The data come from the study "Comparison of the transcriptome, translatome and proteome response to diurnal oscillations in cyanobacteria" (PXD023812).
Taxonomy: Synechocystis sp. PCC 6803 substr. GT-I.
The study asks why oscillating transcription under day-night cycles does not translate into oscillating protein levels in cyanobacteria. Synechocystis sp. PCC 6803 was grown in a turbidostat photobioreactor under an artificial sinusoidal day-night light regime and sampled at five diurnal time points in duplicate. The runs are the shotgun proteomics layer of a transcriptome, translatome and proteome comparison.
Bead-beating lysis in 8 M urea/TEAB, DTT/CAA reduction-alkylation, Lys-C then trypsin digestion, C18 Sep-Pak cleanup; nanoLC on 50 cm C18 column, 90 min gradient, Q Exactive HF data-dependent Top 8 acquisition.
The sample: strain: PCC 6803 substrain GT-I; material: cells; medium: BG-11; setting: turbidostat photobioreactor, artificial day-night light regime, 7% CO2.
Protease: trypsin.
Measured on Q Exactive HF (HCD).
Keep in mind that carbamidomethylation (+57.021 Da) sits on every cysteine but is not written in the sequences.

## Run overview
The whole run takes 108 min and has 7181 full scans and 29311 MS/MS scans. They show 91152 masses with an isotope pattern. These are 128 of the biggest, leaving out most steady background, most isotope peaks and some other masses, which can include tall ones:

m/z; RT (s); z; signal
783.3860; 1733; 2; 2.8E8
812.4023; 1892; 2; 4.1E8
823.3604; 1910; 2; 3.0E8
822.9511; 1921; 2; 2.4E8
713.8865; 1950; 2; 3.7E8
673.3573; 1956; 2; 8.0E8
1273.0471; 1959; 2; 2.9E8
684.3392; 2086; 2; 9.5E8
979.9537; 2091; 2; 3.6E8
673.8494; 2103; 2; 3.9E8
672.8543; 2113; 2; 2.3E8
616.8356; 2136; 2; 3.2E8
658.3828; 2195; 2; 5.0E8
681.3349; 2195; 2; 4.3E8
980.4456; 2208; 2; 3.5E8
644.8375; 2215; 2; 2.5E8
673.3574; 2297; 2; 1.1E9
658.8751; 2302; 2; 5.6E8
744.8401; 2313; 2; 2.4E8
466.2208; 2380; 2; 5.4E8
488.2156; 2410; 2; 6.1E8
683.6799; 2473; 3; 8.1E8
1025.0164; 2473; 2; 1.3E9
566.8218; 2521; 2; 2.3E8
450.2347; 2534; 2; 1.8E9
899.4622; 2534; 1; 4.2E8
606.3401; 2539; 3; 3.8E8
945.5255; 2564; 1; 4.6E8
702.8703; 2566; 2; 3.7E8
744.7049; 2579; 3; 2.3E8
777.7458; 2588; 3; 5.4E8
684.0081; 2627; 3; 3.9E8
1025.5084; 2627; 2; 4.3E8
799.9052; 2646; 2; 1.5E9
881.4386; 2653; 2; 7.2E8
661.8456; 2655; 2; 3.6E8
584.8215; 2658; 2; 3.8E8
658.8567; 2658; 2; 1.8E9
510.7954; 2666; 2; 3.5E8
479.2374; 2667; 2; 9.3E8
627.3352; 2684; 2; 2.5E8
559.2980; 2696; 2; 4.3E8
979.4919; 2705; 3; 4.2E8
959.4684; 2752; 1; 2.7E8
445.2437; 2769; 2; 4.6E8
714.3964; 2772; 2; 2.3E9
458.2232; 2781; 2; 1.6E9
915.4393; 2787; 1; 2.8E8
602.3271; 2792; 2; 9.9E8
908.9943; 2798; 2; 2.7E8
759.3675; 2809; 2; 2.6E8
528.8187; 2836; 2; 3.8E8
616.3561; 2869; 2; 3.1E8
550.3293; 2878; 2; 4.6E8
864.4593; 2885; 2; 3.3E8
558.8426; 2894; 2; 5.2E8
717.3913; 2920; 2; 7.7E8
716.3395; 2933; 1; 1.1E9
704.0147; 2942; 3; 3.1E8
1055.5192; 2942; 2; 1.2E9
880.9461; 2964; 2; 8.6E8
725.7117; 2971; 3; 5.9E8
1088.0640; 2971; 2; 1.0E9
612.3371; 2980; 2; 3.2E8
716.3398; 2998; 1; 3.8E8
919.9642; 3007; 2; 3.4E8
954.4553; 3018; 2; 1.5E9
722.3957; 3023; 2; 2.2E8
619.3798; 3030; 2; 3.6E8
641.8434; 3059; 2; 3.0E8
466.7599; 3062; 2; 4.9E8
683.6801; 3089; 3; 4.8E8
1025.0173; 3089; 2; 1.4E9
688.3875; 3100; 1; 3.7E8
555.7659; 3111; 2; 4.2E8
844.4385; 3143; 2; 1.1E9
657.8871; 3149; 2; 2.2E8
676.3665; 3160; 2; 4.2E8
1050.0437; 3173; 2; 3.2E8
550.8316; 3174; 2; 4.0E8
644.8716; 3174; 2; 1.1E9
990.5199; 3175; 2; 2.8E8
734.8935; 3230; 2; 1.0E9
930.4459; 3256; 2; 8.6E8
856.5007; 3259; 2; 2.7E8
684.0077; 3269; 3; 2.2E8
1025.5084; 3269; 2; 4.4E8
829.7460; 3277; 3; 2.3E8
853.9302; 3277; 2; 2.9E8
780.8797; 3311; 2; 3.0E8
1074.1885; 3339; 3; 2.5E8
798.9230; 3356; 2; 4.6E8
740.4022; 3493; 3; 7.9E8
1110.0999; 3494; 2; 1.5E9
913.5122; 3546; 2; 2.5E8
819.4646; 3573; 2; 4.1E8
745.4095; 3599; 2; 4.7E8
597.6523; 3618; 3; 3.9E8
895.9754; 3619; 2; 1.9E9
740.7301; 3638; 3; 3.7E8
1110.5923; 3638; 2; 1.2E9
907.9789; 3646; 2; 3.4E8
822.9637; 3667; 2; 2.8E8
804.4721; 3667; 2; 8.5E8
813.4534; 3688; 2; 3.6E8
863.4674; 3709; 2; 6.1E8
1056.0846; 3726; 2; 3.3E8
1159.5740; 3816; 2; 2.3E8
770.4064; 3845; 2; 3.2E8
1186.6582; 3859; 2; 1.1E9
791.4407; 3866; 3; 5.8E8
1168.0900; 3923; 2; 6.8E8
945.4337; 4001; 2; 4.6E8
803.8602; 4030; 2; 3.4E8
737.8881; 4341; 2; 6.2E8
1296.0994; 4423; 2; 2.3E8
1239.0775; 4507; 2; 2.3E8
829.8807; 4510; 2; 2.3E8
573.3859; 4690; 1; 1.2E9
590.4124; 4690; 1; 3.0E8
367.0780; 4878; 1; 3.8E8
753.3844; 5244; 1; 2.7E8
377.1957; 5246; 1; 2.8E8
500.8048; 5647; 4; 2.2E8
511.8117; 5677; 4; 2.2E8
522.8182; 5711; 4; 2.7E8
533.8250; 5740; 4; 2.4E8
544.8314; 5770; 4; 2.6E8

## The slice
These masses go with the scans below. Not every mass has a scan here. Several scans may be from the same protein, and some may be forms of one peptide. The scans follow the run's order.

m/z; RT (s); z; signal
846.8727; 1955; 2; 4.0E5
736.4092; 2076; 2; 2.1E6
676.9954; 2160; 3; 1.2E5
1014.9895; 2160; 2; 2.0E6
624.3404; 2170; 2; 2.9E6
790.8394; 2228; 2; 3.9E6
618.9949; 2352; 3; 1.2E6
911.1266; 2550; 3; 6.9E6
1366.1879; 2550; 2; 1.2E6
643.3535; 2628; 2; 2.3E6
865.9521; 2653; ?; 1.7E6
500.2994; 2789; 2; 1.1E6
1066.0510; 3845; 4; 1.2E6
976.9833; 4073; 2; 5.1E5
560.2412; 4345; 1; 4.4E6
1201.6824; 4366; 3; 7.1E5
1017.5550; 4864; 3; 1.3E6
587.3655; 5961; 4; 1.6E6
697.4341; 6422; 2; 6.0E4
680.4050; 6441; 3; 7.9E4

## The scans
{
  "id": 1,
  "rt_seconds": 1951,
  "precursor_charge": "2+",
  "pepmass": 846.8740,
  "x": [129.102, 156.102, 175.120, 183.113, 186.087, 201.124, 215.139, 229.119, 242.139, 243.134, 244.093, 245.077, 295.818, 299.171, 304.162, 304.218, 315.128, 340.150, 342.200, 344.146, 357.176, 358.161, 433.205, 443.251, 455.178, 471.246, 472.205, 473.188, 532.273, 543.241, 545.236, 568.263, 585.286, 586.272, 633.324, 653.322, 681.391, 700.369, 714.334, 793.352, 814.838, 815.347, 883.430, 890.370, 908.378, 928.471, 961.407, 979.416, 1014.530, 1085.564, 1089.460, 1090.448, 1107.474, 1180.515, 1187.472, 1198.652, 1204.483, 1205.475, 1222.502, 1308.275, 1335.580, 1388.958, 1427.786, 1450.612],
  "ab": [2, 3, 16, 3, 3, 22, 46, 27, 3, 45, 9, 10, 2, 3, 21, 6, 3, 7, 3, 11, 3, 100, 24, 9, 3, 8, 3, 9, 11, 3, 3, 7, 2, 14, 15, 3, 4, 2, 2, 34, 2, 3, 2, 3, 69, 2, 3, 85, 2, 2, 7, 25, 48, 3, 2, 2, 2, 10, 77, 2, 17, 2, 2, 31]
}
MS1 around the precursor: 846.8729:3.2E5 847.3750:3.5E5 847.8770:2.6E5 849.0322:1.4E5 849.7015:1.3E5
Identified fragments: 175.120 y1; 183.113 internal TV-H2O; 201.124 internal TV; 215.139 a2; 229.119 internal DL; 243.134 b2; 244.093 internal DQ; 245.077 internal ED; 304.162 y2; 315.128 internal DQA; 340.150 b3-H2O; 344.146 internal DLD; 357.176 internal LDQ; 358.161 b3; 433.205 y3; 443.251 a4; 471.246 b4; 472.205 internal DLDQ; 473.188 internal EDLD; 532.273 y4; 545.236 y9-H2O++; 568.263 b5-H2O; 586.272 b5; 633.324 y5; 714.334 b6; 793.352 y6; 890.370 y7-H2O; 908.378 y7; 961.407 y8-H2O; 979.416 y8; 1089.460 y9-H2O; 1090.448 y9-NH3; 1107.474 y9; 1204.483 y10-H2O; 1205.475 y10-NH3; 1222.502 y10; 1335.580 y11; 1450.612 y12
Putative peptide: LEDLDQADCTVEER, probability 0.99

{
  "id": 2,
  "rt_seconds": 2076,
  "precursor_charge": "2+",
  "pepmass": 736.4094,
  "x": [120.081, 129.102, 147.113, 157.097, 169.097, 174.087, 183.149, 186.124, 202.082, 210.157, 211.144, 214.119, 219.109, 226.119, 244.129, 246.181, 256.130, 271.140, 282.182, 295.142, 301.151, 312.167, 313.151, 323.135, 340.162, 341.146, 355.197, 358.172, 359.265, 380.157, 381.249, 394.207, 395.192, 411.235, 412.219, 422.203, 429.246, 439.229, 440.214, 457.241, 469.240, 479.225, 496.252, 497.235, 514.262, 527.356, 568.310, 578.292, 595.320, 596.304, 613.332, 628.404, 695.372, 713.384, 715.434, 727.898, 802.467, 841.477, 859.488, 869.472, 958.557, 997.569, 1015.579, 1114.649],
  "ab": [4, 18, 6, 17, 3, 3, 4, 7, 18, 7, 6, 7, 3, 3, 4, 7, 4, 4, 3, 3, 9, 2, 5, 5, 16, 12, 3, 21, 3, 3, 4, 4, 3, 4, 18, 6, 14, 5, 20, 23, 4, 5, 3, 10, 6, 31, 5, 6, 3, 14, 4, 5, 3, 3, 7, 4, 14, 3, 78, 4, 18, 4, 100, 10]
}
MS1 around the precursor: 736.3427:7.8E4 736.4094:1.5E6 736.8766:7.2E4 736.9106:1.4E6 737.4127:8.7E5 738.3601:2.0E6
Identified fragments: 129.102 a2; 147.113 y1; 157.097 b2; 169.097 internal PA; 174.087 internal SN-CO; 186.124 internal NV-CO; 202.082 internal SN; 214.119 internal NV; 226.119 b3-H2O; 244.129 b3; 246.181 y2; 271.140 internal NVG; 282.182 internal PAL; 301.151 internal VSN; 340.162 b4-H2O; 341.146 b4-NH3; 358.172 b4; 359.265 y3; 381.249 internal PALV; 429.246 a5; 439.229 b5-H2O; 440.214 b5-NH3; 457.241 b5; 496.252 b6-H2O; 497.235 b6-NH3; 514.262 b6; 527.356 y5; 595.320 b7-H2O; 596.304 b7-NH3; 613.332 b7; 628.404 y6; 715.434 y7; 727.898 precursor-NH3++; 802.467 y8; 841.477 y9-H2O; 859.488 y9; 958.557 y10; 997.569 y11-H2O; 1015.579 y11; 1114.649 y12
Putative peptide: GVSNVGVGSSTPALVK, probability 0.99

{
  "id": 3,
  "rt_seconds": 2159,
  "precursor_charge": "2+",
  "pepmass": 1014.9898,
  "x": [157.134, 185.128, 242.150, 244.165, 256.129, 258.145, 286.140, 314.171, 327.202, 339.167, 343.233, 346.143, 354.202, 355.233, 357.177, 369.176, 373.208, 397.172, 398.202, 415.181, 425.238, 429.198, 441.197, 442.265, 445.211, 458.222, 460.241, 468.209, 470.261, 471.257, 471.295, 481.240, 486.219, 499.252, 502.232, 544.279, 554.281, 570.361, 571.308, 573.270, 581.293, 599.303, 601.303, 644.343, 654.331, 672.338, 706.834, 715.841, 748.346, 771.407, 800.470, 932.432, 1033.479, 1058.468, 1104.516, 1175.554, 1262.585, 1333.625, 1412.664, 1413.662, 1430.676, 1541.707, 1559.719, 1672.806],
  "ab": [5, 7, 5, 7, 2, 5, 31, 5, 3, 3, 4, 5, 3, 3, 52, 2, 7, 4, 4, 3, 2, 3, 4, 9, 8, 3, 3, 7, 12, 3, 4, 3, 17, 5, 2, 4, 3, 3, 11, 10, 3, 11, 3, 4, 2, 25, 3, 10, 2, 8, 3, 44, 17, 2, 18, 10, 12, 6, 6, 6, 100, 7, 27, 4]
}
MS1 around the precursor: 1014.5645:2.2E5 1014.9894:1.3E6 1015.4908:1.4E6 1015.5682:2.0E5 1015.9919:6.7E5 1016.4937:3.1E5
Identified fragments: 157.134 internal IA-CO; 185.128 internal IA; 242.150 internal GIA; 256.129 internal PAS; 258.145 a3; 286.140 b3; 314.171 internal AIE; 339.167 b4-H2O; 355.233 internal GIAI; 357.177 b4; 373.208 y3; 398.202 internal PASAA; 442.265 a5; 460.241 y4; 470.261 b5; 499.252 internal PASAAT; 571.308 a6; 581.293 b6-H2O; 599.303 b6; 706.834 y15-H2O++; 715.841 y15++; 748.346 y7; 932.432 y9; 1033.479 y10; 1104.516 y11; 1175.554 y12; 1262.585 y13; 1333.625 y14; 1412.664 y15-H2O; 1413.662 y15-H2O isotope; 1430.676 y15; 1541.707 y16-H2O; 1559.719 y16; 1672.806 y17
Putative peptide: DGIAIEPASAATPSSNSSPEK, probability 0.99

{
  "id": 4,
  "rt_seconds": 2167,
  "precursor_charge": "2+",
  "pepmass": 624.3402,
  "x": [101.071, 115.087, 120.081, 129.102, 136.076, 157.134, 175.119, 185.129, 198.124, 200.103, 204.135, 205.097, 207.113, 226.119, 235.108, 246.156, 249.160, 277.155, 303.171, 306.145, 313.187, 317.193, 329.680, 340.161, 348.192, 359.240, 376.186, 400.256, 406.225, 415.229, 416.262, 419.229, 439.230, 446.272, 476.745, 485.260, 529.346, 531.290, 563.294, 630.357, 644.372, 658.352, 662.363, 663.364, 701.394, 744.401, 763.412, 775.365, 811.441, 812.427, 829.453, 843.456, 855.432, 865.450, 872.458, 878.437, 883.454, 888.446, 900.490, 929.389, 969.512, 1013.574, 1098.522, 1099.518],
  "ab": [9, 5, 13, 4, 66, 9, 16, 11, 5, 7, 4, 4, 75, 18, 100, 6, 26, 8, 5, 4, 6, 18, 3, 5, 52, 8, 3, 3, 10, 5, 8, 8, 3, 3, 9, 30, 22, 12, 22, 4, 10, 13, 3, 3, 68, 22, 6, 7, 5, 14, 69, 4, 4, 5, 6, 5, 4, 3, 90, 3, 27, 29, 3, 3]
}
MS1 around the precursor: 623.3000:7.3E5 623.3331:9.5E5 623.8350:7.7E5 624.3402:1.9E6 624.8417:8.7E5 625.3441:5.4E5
Identified fragments: 101.071 Q immonium; 136.076 Y immonium; 157.134 internal LA-CO; 175.119 y1; 185.129 internal LA; 200.103 internal AQ; 207.113 a2; 235.108 b2; 246.156 y2; 249.160 internal YL-CO; 277.155 internal YL; 313.187 internal LAQ; 317.193 y3; 348.192 b3; 406.225 y8-H2O++; 415.229 y8++; 416.262 y4; 419.229 b4; 529.346 y5; 644.372 y6; 701.394 y7; 811.441 y8-H2O; 812.427 y8-NH3; 829.453 y8; 900.490 y9; 1013.574 y10
Putative peptide: AYLAQGDLVAAR, probability 0.99

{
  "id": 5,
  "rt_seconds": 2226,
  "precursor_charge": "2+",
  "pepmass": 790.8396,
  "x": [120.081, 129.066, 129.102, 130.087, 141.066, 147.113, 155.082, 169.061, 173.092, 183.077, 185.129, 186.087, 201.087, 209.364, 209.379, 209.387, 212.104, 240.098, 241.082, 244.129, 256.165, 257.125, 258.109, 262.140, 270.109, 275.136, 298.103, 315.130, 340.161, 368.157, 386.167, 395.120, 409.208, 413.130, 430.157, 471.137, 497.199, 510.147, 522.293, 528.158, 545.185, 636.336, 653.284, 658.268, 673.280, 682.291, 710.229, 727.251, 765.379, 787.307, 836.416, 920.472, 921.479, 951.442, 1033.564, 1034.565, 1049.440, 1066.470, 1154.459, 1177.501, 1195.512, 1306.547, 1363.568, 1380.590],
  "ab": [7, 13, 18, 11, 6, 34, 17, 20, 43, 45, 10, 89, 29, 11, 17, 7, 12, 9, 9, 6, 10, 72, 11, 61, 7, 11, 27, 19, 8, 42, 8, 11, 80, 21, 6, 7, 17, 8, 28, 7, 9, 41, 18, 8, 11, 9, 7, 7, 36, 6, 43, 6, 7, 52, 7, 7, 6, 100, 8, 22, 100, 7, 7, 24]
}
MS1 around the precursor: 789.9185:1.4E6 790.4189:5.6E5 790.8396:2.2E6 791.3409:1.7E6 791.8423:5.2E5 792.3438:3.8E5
Identified fragments: 120.081 F immonium; 129.066 internal AG; 129.102 y1-H2O; 130.087 y1-NH3; 147.113 y1; 173.092 a2; 183.077 b2-H2O; 186.087 internal GQ; 201.087 b2; 240.098 b3-H2O; 244.129 y2-H2O; 257.125 internal AGQ; 258.109 b3; 262.140 y2; 315.130 internal GQE; 368.157 b4-H2O; 386.167 b4; 409.208 y3; 430.157 internal GQED; 497.199 b5-H2O; 522.293 y4; 636.336 y5; 653.284 y11-H2O++; 682.291 y12-NH3++; 727.251 b7-H2O; 765.379 y6; 836.416 y7; 951.442 y8; 1049.440 y9-NH3; 1066.470 y9; 1154.459 b11-H2O; 1177.501 y10-H2O; 1195.512 y10; 1306.547 y11-NH3; 1363.568 y12-NH3; 1380.590 y12
Putative peptide: EAGQEDDAENLFDK, probability 0.99

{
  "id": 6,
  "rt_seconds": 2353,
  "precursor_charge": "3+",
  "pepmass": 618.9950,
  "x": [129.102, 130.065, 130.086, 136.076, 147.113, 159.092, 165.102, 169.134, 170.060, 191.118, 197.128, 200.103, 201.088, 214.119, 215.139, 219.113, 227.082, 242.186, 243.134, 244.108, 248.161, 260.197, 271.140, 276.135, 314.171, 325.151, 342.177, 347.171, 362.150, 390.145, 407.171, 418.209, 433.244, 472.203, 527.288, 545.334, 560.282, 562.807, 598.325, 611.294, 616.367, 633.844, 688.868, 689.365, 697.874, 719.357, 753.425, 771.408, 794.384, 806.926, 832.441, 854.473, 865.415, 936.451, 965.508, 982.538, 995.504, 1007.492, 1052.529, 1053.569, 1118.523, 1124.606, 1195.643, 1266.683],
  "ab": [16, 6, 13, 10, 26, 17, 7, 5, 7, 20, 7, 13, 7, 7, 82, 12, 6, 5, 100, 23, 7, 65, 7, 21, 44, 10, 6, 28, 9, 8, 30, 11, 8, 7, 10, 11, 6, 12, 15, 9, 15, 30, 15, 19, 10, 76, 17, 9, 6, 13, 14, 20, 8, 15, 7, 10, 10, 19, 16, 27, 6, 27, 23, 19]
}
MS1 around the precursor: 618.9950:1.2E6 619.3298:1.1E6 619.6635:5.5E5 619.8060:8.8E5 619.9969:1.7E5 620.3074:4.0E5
Identified fragments: 129.102 y1-H2O; 130.086 y1-NH3; 147.113 y1; 191.118 internal AF-CO; 200.103 internal QA; 201.088 internal EA; 214.119 internal AAA; 215.139 a2; 219.113 internal AF; 242.186 y2-H2O; 243.134 b2; 260.197 y2; 271.140 internal QAA; 276.135 internal FQ; 314.171 b3; 342.177 internal QAAA; 347.171 internal AFQ; 418.209 internal AFQA; 527.288 y10++; 545.334 y5; 562.807 y11++; 598.325 y12++; 616.367 y6; 633.844 y13++; 688.868 y14-H2O++; 689.365 y14-NH3++; 697.874 y14++; 753.425 y7; 771.408 y15++; 806.926 y16++; 854.473 y8; 965.508 y9-NH3; 982.538 y9; 1053.569 y10; 1124.606 y11; 1195.643 y12; 1266.683 y13
Putative peptide: LEAFQAAAAQTHAGLDIK, probability 0.99
Likely co-fragmented peptide: WGYLPASTDTK [z=2] - 244.108 b2; 248.161 y2; 407.171 b3; 719.357 y7; 832.441 y8; 995.504 y9; 1052.529 y10

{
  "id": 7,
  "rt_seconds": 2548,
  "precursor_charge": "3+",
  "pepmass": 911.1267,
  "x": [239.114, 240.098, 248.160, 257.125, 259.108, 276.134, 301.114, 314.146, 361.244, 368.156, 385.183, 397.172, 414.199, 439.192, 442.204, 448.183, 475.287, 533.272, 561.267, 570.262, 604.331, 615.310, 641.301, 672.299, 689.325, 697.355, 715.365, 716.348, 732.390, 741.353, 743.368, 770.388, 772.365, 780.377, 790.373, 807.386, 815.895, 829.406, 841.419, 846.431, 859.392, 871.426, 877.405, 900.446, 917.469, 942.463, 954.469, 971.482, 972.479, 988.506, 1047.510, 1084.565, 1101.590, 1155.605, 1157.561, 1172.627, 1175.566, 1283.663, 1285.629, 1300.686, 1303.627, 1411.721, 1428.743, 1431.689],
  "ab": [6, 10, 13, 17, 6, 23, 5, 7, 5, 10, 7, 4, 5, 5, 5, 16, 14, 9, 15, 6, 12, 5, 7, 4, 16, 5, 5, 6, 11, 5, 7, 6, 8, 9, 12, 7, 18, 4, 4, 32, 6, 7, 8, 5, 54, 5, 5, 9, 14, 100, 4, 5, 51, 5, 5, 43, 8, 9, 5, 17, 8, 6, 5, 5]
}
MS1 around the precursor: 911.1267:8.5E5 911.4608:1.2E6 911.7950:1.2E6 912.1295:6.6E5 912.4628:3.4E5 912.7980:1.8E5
Identified fragments: 248.160 y2; 257.125 internal QQ; 259.108 b2-NH3; 276.134 b2; 301.114 internal QGD; 314.146 internal GQQ; 361.244 y3; 385.183 internal QQQ; 414.199 internal QGDI; 442.204 internal GQQQ; 448.183 b4; 475.287 y4; 533.272 a5; 561.267 b5; 604.331 y5; 672.299 b6-NH3; 689.325 b6; 715.365 y6-NH3; 732.390 y6; 770.388 y14-NH3++; 772.365 b7-H2O; 790.373 b7; 829.406 y7-NH3; 846.431 y7; 859.392 b8-H2O; 877.405 b8; 900.446 y8-NH3; 917.469 y8; 971.482 y9-NH3; 972.479 b9-H2O; 988.506 y9; 1047.510 b10; 1084.565 y10-NH3; 1101.590 y10; 1155.605 y11-NH3; 1157.561 b11-H2O; 1172.627 y11; 1175.566 b11; 1283.663 y12-NH3; 1300.686 y12; 1303.627 b12; 1411.721 y13-NH3; 1428.743 y13; 1431.689 b13
Putative peptide: FQGDIQTSLGQQQQAIAANQENLTK, probability 0.99

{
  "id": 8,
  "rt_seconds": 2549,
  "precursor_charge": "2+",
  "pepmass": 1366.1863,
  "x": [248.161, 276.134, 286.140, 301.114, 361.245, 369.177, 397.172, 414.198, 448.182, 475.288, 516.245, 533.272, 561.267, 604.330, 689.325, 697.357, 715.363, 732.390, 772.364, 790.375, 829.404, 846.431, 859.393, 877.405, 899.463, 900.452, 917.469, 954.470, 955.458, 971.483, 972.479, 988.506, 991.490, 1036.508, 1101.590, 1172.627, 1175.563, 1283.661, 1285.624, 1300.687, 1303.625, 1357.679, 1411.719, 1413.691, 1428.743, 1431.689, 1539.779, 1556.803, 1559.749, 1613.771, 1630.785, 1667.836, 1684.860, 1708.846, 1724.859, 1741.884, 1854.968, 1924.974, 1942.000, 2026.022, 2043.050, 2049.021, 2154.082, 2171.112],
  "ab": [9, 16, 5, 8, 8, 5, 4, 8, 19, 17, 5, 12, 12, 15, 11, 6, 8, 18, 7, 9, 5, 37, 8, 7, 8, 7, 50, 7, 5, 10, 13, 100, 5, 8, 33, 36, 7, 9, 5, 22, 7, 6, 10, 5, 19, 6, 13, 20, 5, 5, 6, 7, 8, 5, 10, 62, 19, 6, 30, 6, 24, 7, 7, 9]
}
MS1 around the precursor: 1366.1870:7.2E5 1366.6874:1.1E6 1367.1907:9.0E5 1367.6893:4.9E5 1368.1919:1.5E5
The same neutral mass as scan 7, in a different charge state and at about the same time. The peaks in common include that scan's y6, y7, y8, y9, y10, y11, y12 and y13.
Identified fragments: 248.161 y2; 276.134 b2; 286.140 internal GDI; 301.114 internal QGD; 361.245 y3; 414.198 internal QGDI; 448.182 b4; 475.288 y4; 533.272 a5; 561.267 b5; 604.330 y5; 689.325 b6; 715.363 y6-NH3; 732.390 y6; 772.364 b7-H2O; 790.375 b7; 829.404 y7-NH3; 846.431 y7; 859.393 b8-H2O; 877.405 b8; 899.463 y8-H2O; 917.469 y8; 971.483 y9-NH3; 972.479 b9-H2O; 988.506 y9; 1101.590 y10; 1172.627 y11; 1175.563 b11; 1283.661 y12-NH3; 1285.624 b12-H2O; 1300.687 y12; 1303.625 b12; 1357.679 precursor-NH3++; 1411.719 y13-NH3; 1428.743 y13; 1431.689 b13; 1539.779 y14-NH3; 1556.803 y14; 1559.749 b14; 1630.785 b15; 1667.836 y15-NH3; 1684.860 y15; 1724.859 y16-NH3; 1741.884 y16; 1854.968 y17; 1924.974 y18-NH3; 1942.000 y18; 2026.022 y19-NH3; 2043.050 y19; 2154.082 y20-NH3; 2171.112 y20
Putative peptide: FQGDIQTSLGQQQQAIAANQENLTK, probability 0.99

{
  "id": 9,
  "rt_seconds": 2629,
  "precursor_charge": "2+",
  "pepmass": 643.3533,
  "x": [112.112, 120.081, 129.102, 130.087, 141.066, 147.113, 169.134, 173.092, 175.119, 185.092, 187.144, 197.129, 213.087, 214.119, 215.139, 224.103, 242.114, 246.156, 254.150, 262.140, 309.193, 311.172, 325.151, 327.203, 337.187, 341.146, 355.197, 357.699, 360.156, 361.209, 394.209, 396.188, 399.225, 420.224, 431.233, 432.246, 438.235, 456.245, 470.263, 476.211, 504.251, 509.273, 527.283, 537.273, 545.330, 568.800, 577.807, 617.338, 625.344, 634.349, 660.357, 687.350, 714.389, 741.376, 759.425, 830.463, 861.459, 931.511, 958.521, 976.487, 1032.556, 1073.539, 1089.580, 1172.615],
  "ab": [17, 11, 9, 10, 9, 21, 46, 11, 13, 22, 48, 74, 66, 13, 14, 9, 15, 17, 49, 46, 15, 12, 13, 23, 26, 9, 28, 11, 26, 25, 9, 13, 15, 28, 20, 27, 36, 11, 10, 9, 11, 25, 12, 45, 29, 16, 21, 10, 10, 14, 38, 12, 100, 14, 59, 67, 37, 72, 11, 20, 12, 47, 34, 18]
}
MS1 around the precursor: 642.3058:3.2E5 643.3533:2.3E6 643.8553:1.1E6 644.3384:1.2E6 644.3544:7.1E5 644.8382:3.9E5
Identified fragments: 112.112 a1; 129.102 y1-H2O; 130.087 y1-NH3; 147.113 y1; 169.134 a2; 173.092 internal TA; 197.129 b2; 254.150 b3; 262.140 y2; 327.203 a4; 337.187 b4-H2O; 355.197 b4; 361.209 y3; 399.225 internal AVDL; 432.246 y4; 438.235 b5-H2O; 456.245 b5; 509.273 b6-H2O; 527.283 b6; 545.330 y5; 634.349 precursor-H2O++; 660.357 y6; 741.376 b8; 759.425 y7; 830.463 y8; 931.511 y9; 1032.556 y10; 1089.580 y11
Putative peptide: [Delta:H(2)C(2)]-LGGTTAVDLAVDK, probability 0.80

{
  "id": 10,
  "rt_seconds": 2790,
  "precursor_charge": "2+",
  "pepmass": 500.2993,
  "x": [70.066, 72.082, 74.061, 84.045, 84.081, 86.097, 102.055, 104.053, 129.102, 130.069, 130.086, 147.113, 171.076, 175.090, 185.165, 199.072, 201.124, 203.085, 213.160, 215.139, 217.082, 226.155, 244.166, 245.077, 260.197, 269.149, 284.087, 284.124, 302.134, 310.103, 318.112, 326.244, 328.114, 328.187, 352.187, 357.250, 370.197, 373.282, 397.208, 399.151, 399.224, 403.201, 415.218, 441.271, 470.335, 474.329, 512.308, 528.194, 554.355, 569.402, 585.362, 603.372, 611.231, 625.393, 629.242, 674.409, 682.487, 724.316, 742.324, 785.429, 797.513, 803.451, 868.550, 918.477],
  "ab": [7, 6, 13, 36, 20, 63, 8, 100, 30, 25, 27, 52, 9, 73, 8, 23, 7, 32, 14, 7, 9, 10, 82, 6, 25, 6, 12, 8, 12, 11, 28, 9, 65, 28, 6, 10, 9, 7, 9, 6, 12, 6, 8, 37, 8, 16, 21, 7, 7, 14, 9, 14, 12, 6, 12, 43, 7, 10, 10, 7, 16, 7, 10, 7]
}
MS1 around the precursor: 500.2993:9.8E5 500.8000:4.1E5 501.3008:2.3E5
Identified fragments: 70.066 P immonium; 72.082 V immonium; 84.081 K-NH3 immonium; 86.097 L/I immonium; 104.053 M immonium; 129.102 y1-H2O; 130.086 y1-NH3; 147.113 y1; 175.090 a2; 185.165 internal IV-CO; 203.085 b2; 213.160 internal IV; 226.155 y2-H2O; 244.166 y2; 318.112 b3; 326.244 internal IVL; 328.187 internal DIV; 357.250 y3; 399.224 internal ADIV; 441.271 internal DIVL; 470.335 y4; 569.402 y5; 682.487 y6; 797.513 y7; 868.550 y8
Putative peptide: MADIVLIPK, probability 0.99

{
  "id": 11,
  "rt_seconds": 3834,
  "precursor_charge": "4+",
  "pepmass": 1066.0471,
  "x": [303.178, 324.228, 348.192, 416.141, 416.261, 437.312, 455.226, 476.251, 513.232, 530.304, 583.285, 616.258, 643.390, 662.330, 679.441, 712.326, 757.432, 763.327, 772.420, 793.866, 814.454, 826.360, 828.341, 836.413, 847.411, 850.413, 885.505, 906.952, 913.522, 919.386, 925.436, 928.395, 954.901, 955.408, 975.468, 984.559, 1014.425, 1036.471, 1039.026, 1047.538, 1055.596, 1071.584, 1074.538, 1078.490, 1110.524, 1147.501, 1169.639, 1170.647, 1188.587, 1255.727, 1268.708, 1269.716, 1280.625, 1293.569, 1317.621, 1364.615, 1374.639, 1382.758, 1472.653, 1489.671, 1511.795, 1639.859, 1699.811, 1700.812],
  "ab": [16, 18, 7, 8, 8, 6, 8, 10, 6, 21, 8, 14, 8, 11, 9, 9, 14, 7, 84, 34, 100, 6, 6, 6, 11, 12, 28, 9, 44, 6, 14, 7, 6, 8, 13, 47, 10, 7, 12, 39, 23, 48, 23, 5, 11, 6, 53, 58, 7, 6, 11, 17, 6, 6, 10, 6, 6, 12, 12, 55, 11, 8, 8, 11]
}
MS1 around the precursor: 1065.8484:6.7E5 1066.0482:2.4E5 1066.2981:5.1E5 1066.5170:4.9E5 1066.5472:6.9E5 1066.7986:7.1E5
Identified fragments: 303.178 y2; 324.228 internal PIL; 348.192 b3; 416.141 internal NEGD; 416.261 y3; 437.312 internal PILL; 455.226 internal PTQQ; 476.251 b4; 530.304 y4; 583.285 internal PTQQQ; 643.390 y5; 662.330 b5; 679.441 internal PILLLE; 712.326 internal PTQQQE; 757.432 y6; 814.454 y7; 847.411 b7; 913.522 y8; 975.468 b8; 984.559 y9; 1039.026 y19-NH3++; 1047.538 y19++; 1055.596 y10; 1074.538 b9; 1169.639 y11; 1170.647 y11 isotope; 1188.587 b10; 1268.708 y12; 1269.716 y12 isotope; 1317.621 b11; 1374.639 b12; 1382.758 y13; 1472.653 b13-NH3; 1489.671 b13; 1511.795 y14; 1639.859 y15; 1699.811 b15; 1700.812 b15 isotope
Putative peptide: IYAQWGQQVNEGDPILLLEPTQQQENVNAAVGNLNIQR, probability 0.99

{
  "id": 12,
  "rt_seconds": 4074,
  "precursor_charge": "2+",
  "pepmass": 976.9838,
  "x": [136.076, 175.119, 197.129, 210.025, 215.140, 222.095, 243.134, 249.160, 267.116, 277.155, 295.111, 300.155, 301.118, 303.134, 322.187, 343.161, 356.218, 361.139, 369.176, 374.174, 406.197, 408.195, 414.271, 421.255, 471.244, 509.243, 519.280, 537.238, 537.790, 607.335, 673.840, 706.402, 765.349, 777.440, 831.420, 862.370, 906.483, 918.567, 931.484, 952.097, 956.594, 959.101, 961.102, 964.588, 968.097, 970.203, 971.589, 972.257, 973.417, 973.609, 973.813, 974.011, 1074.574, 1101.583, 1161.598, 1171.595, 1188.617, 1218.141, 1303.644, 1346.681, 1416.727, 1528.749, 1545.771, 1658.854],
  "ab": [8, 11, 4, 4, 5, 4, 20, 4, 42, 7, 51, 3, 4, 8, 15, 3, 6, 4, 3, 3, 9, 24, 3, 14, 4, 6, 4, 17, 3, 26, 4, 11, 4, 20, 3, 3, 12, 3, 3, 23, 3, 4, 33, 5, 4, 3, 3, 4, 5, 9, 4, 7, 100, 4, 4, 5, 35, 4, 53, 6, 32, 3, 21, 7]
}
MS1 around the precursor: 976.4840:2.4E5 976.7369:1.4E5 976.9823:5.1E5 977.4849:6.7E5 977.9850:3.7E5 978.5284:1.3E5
Identified fragments: 136.076 Y immonium; 175.119 y1; 215.140 internal LE-CO; 243.134 internal LE; 249.160 internal YL-CO; 267.116 a2; 277.155 internal YL; 295.111 b2; 300.155 internal EAV; 322.187 y2; 343.161 internal LDN; 356.218 internal LEL; 369.176 internal PAEA; 406.197 internal YLE; 408.195 b3; 421.255 y3; 471.244 internal LELD; 509.243 a4; 519.280 internal YLEL; 537.238 b4; 537.790 y9++; 607.335 y4; 706.402 y5; 765.349 b6; 777.440 y6; 862.370 b7-NH3; 906.483 y7; 1074.574 y9; 1171.595 y10-NH3; 1188.617 y10; 1303.644 y11; 1416.727 y12; 1528.749 y13-NH3; 1545.771 y13; 1658.854 y14
Putative peptide: MYLELDNPAEAVWVFR, probability 0.99

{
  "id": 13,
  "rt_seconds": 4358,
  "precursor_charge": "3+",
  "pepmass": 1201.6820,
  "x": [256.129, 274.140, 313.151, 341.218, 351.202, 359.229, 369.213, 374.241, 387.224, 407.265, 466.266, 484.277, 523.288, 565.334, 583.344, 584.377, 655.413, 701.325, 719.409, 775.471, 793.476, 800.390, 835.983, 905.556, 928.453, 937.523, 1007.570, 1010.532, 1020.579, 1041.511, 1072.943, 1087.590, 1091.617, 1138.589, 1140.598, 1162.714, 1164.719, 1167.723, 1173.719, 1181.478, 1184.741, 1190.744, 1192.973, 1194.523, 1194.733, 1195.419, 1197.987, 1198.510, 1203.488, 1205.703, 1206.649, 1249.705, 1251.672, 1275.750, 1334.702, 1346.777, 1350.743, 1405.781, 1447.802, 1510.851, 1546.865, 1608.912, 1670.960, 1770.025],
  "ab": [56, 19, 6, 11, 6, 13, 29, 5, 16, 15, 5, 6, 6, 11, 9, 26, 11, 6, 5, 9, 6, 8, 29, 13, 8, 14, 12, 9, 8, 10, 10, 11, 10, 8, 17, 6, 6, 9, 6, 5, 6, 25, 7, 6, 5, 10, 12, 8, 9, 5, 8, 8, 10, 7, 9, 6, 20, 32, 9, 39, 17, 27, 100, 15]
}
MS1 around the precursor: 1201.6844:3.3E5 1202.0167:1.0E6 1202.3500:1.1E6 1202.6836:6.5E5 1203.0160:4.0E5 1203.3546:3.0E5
Identified fragments: 256.129 b3-H2O; 274.140 b3; 313.151 internal PQS; 341.218 internal VQI; 359.229 a4; 369.213 b4-H2O; 374.241 y4; 387.224 b4; 407.265 internal IPVP; 466.266 b5-H2O; 484.277 b5; 523.288 internal PLPQS; 565.334 b6-H2O; 583.344 b6; 584.377 y6; 655.413 y7; 701.325 internal PQSPYQ; 775.471 b8-H2O; 793.476 b8; 835.983 y18++; 905.556 y9; 1020.579 y10; 1091.617 y11; 1249.705 y25++; 1275.750 y13; 1346.777 y14; 1405.781 y28++; 1510.851 y30++; 1608.912 y32++; 1670.960 y18; 1770.025 y19
Putative peptide: ATTIPVPLPQSPYQVQIVPGGLAAIADHLAPLGLGK, probability 0.90

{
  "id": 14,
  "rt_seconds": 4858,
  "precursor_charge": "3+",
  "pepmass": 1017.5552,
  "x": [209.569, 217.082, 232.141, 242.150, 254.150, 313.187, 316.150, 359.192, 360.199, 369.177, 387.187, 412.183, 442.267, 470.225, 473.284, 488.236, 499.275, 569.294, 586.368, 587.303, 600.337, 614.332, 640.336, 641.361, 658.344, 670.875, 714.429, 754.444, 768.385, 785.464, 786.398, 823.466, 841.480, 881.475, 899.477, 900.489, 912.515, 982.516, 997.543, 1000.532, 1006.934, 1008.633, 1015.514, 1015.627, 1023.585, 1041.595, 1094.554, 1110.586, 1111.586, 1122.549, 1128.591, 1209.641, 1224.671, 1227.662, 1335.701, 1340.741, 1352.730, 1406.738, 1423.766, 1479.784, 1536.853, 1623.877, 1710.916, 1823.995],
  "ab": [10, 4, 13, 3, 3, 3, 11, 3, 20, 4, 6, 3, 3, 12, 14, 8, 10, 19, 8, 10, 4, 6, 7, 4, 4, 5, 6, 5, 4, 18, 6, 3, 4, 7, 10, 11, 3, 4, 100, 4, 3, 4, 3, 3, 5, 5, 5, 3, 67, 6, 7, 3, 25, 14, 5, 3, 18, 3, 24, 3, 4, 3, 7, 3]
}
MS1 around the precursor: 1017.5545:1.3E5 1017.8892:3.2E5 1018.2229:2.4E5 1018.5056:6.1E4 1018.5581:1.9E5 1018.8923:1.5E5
Identified fragments: 217.082 b2; 232.141 y2; 242.150 internal QI; 313.187 internal AQI; 316.150 b3; 359.192 a4; 360.199 y3; 369.177 b4-H2O; 387.187 b4; 412.183 internal PDAQ; 442.267 internal ITQV; 470.225 b5-H2O; 473.284 y4; 488.236 b5; 499.275 y9++; 569.294 b6-H2O; 586.368 y5; 587.303 b6; 640.336 b7-H2O; 658.344 b7; 714.429 y6; 768.385 b8-H2O; 785.464 y7; 786.398 b8; 881.475 b9-H2O; 899.477 b9; 900.489 y8; 982.516 b10-H2O; 997.543 y9; 1000.532 b10; 1094.554 y10-NH3; 1110.586 b11-H2O; 1111.586 y10; 1128.591 b11; 1209.641 b12-H2O; 1224.671 y11; 1227.662 b12; 1335.701 y12-NH3; 1340.741 b13; 1352.730 y12; 1406.738 y13-NH3; 1423.766 y13; 1536.853 y14; 1623.877 y15; 1710.916 y16; 1823.995 y17
Putative peptide: TDVATVAQITQVLSSIAQLNPDAQIIQGR, probability 0.99

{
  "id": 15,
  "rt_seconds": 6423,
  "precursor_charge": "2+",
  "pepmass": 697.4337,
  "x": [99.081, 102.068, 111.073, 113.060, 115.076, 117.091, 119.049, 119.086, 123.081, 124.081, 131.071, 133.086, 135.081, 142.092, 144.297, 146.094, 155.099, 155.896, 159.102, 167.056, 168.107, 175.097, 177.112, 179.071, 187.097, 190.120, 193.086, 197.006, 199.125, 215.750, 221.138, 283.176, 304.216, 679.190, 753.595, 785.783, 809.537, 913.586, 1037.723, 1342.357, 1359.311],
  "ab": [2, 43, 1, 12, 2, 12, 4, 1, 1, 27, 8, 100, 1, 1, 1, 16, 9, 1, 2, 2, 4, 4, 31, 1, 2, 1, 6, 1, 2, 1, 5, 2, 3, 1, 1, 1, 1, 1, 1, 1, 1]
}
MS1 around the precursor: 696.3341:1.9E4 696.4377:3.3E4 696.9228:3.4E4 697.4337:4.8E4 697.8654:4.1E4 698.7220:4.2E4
Identified fragments: none
Putative peptide: not identified

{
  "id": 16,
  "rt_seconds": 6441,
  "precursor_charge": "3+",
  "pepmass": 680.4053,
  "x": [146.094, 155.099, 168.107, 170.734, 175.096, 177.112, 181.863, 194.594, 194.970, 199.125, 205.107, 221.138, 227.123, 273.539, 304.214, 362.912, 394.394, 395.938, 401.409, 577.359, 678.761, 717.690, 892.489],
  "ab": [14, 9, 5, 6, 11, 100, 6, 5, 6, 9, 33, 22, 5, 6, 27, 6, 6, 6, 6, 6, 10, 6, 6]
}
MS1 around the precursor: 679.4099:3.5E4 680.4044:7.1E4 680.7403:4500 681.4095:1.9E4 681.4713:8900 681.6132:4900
Identified fragments: none
Putative peptide: unassigned

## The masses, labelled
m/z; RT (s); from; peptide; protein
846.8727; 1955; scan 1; LEDLDQADCTVEER; Sll0572 protein (P74734)
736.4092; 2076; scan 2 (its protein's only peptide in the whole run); GVSNVGVGSSTPALVK; spoIID (rests on one peptide)
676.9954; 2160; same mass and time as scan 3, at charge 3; DGIAIEPASAATPSSNSSPEK; Sll0180 protein (Q55776)
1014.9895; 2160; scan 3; DGIAIEPASAATPSSNSSPEK; Sll0180 protein (Q55776)
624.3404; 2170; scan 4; AYLAQGDLVAAR; Slr2048 protein (P73091)
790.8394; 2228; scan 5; EAGQEDDAENLFDK; ycf3
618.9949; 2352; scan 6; LEAFQAAAAQTHAGLDIK; Slr0151 protein (P74450)
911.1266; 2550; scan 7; FQGDIQTSLGQQQQAIAANQENLTK; Slr0151 protein (P74450)
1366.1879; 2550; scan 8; FQGDIQTSLGQQQQAIAANQENLTK; Slr0151 protein (P74450)
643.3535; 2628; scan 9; [Delta:H(2)C(2)]-LGGTTAVDLAVDK (uncertain); glbN, if the peptide is right
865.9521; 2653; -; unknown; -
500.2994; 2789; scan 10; MADIVLIPK; Sll0572 protein (P74734)
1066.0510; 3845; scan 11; IYAQWGQQVNEGDPILLLEPTQQQENVNAAVGNLNIQR; Sll0180 protein (Q55776)
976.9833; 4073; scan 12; MYLELDNPAEAVWVFR; Slr2048 protein (P73091)
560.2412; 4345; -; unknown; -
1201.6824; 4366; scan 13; ATTIPVPLPQSPYQVQIVPGGLAAIADHLAPLGLGK; aroB
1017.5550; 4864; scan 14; TDVATVAQITQVLSSIAQLNPDAQIIQGR; Sll0572 protein (P74734)
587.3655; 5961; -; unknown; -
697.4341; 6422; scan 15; unknown; -
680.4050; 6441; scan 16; unknown; -

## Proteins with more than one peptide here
- Scans 1, 10 and 14: 3 peptides of Sll0572 protein (sll0572, P74734). These scans cover residues 195-208 and 282-319 of its 470 residues.
- Scans 3 and 11: 2 peptides of Sll0180 protein (sll0180, Q55776). These scans cover residues 78-115 and 476-496 of its 501 residues.
- Scans 4 and 12: 2 peptides of Slr2048 protein (slr2048, P73091). These scans cover residues 256-267 and 324-339 of its 398 residues.
- Scans 6, 7 and 8: 2 peptides of Slr0151 protein (slr0151, P74450). These scans cover residues 104-128 and 141-158 of its 320 residues.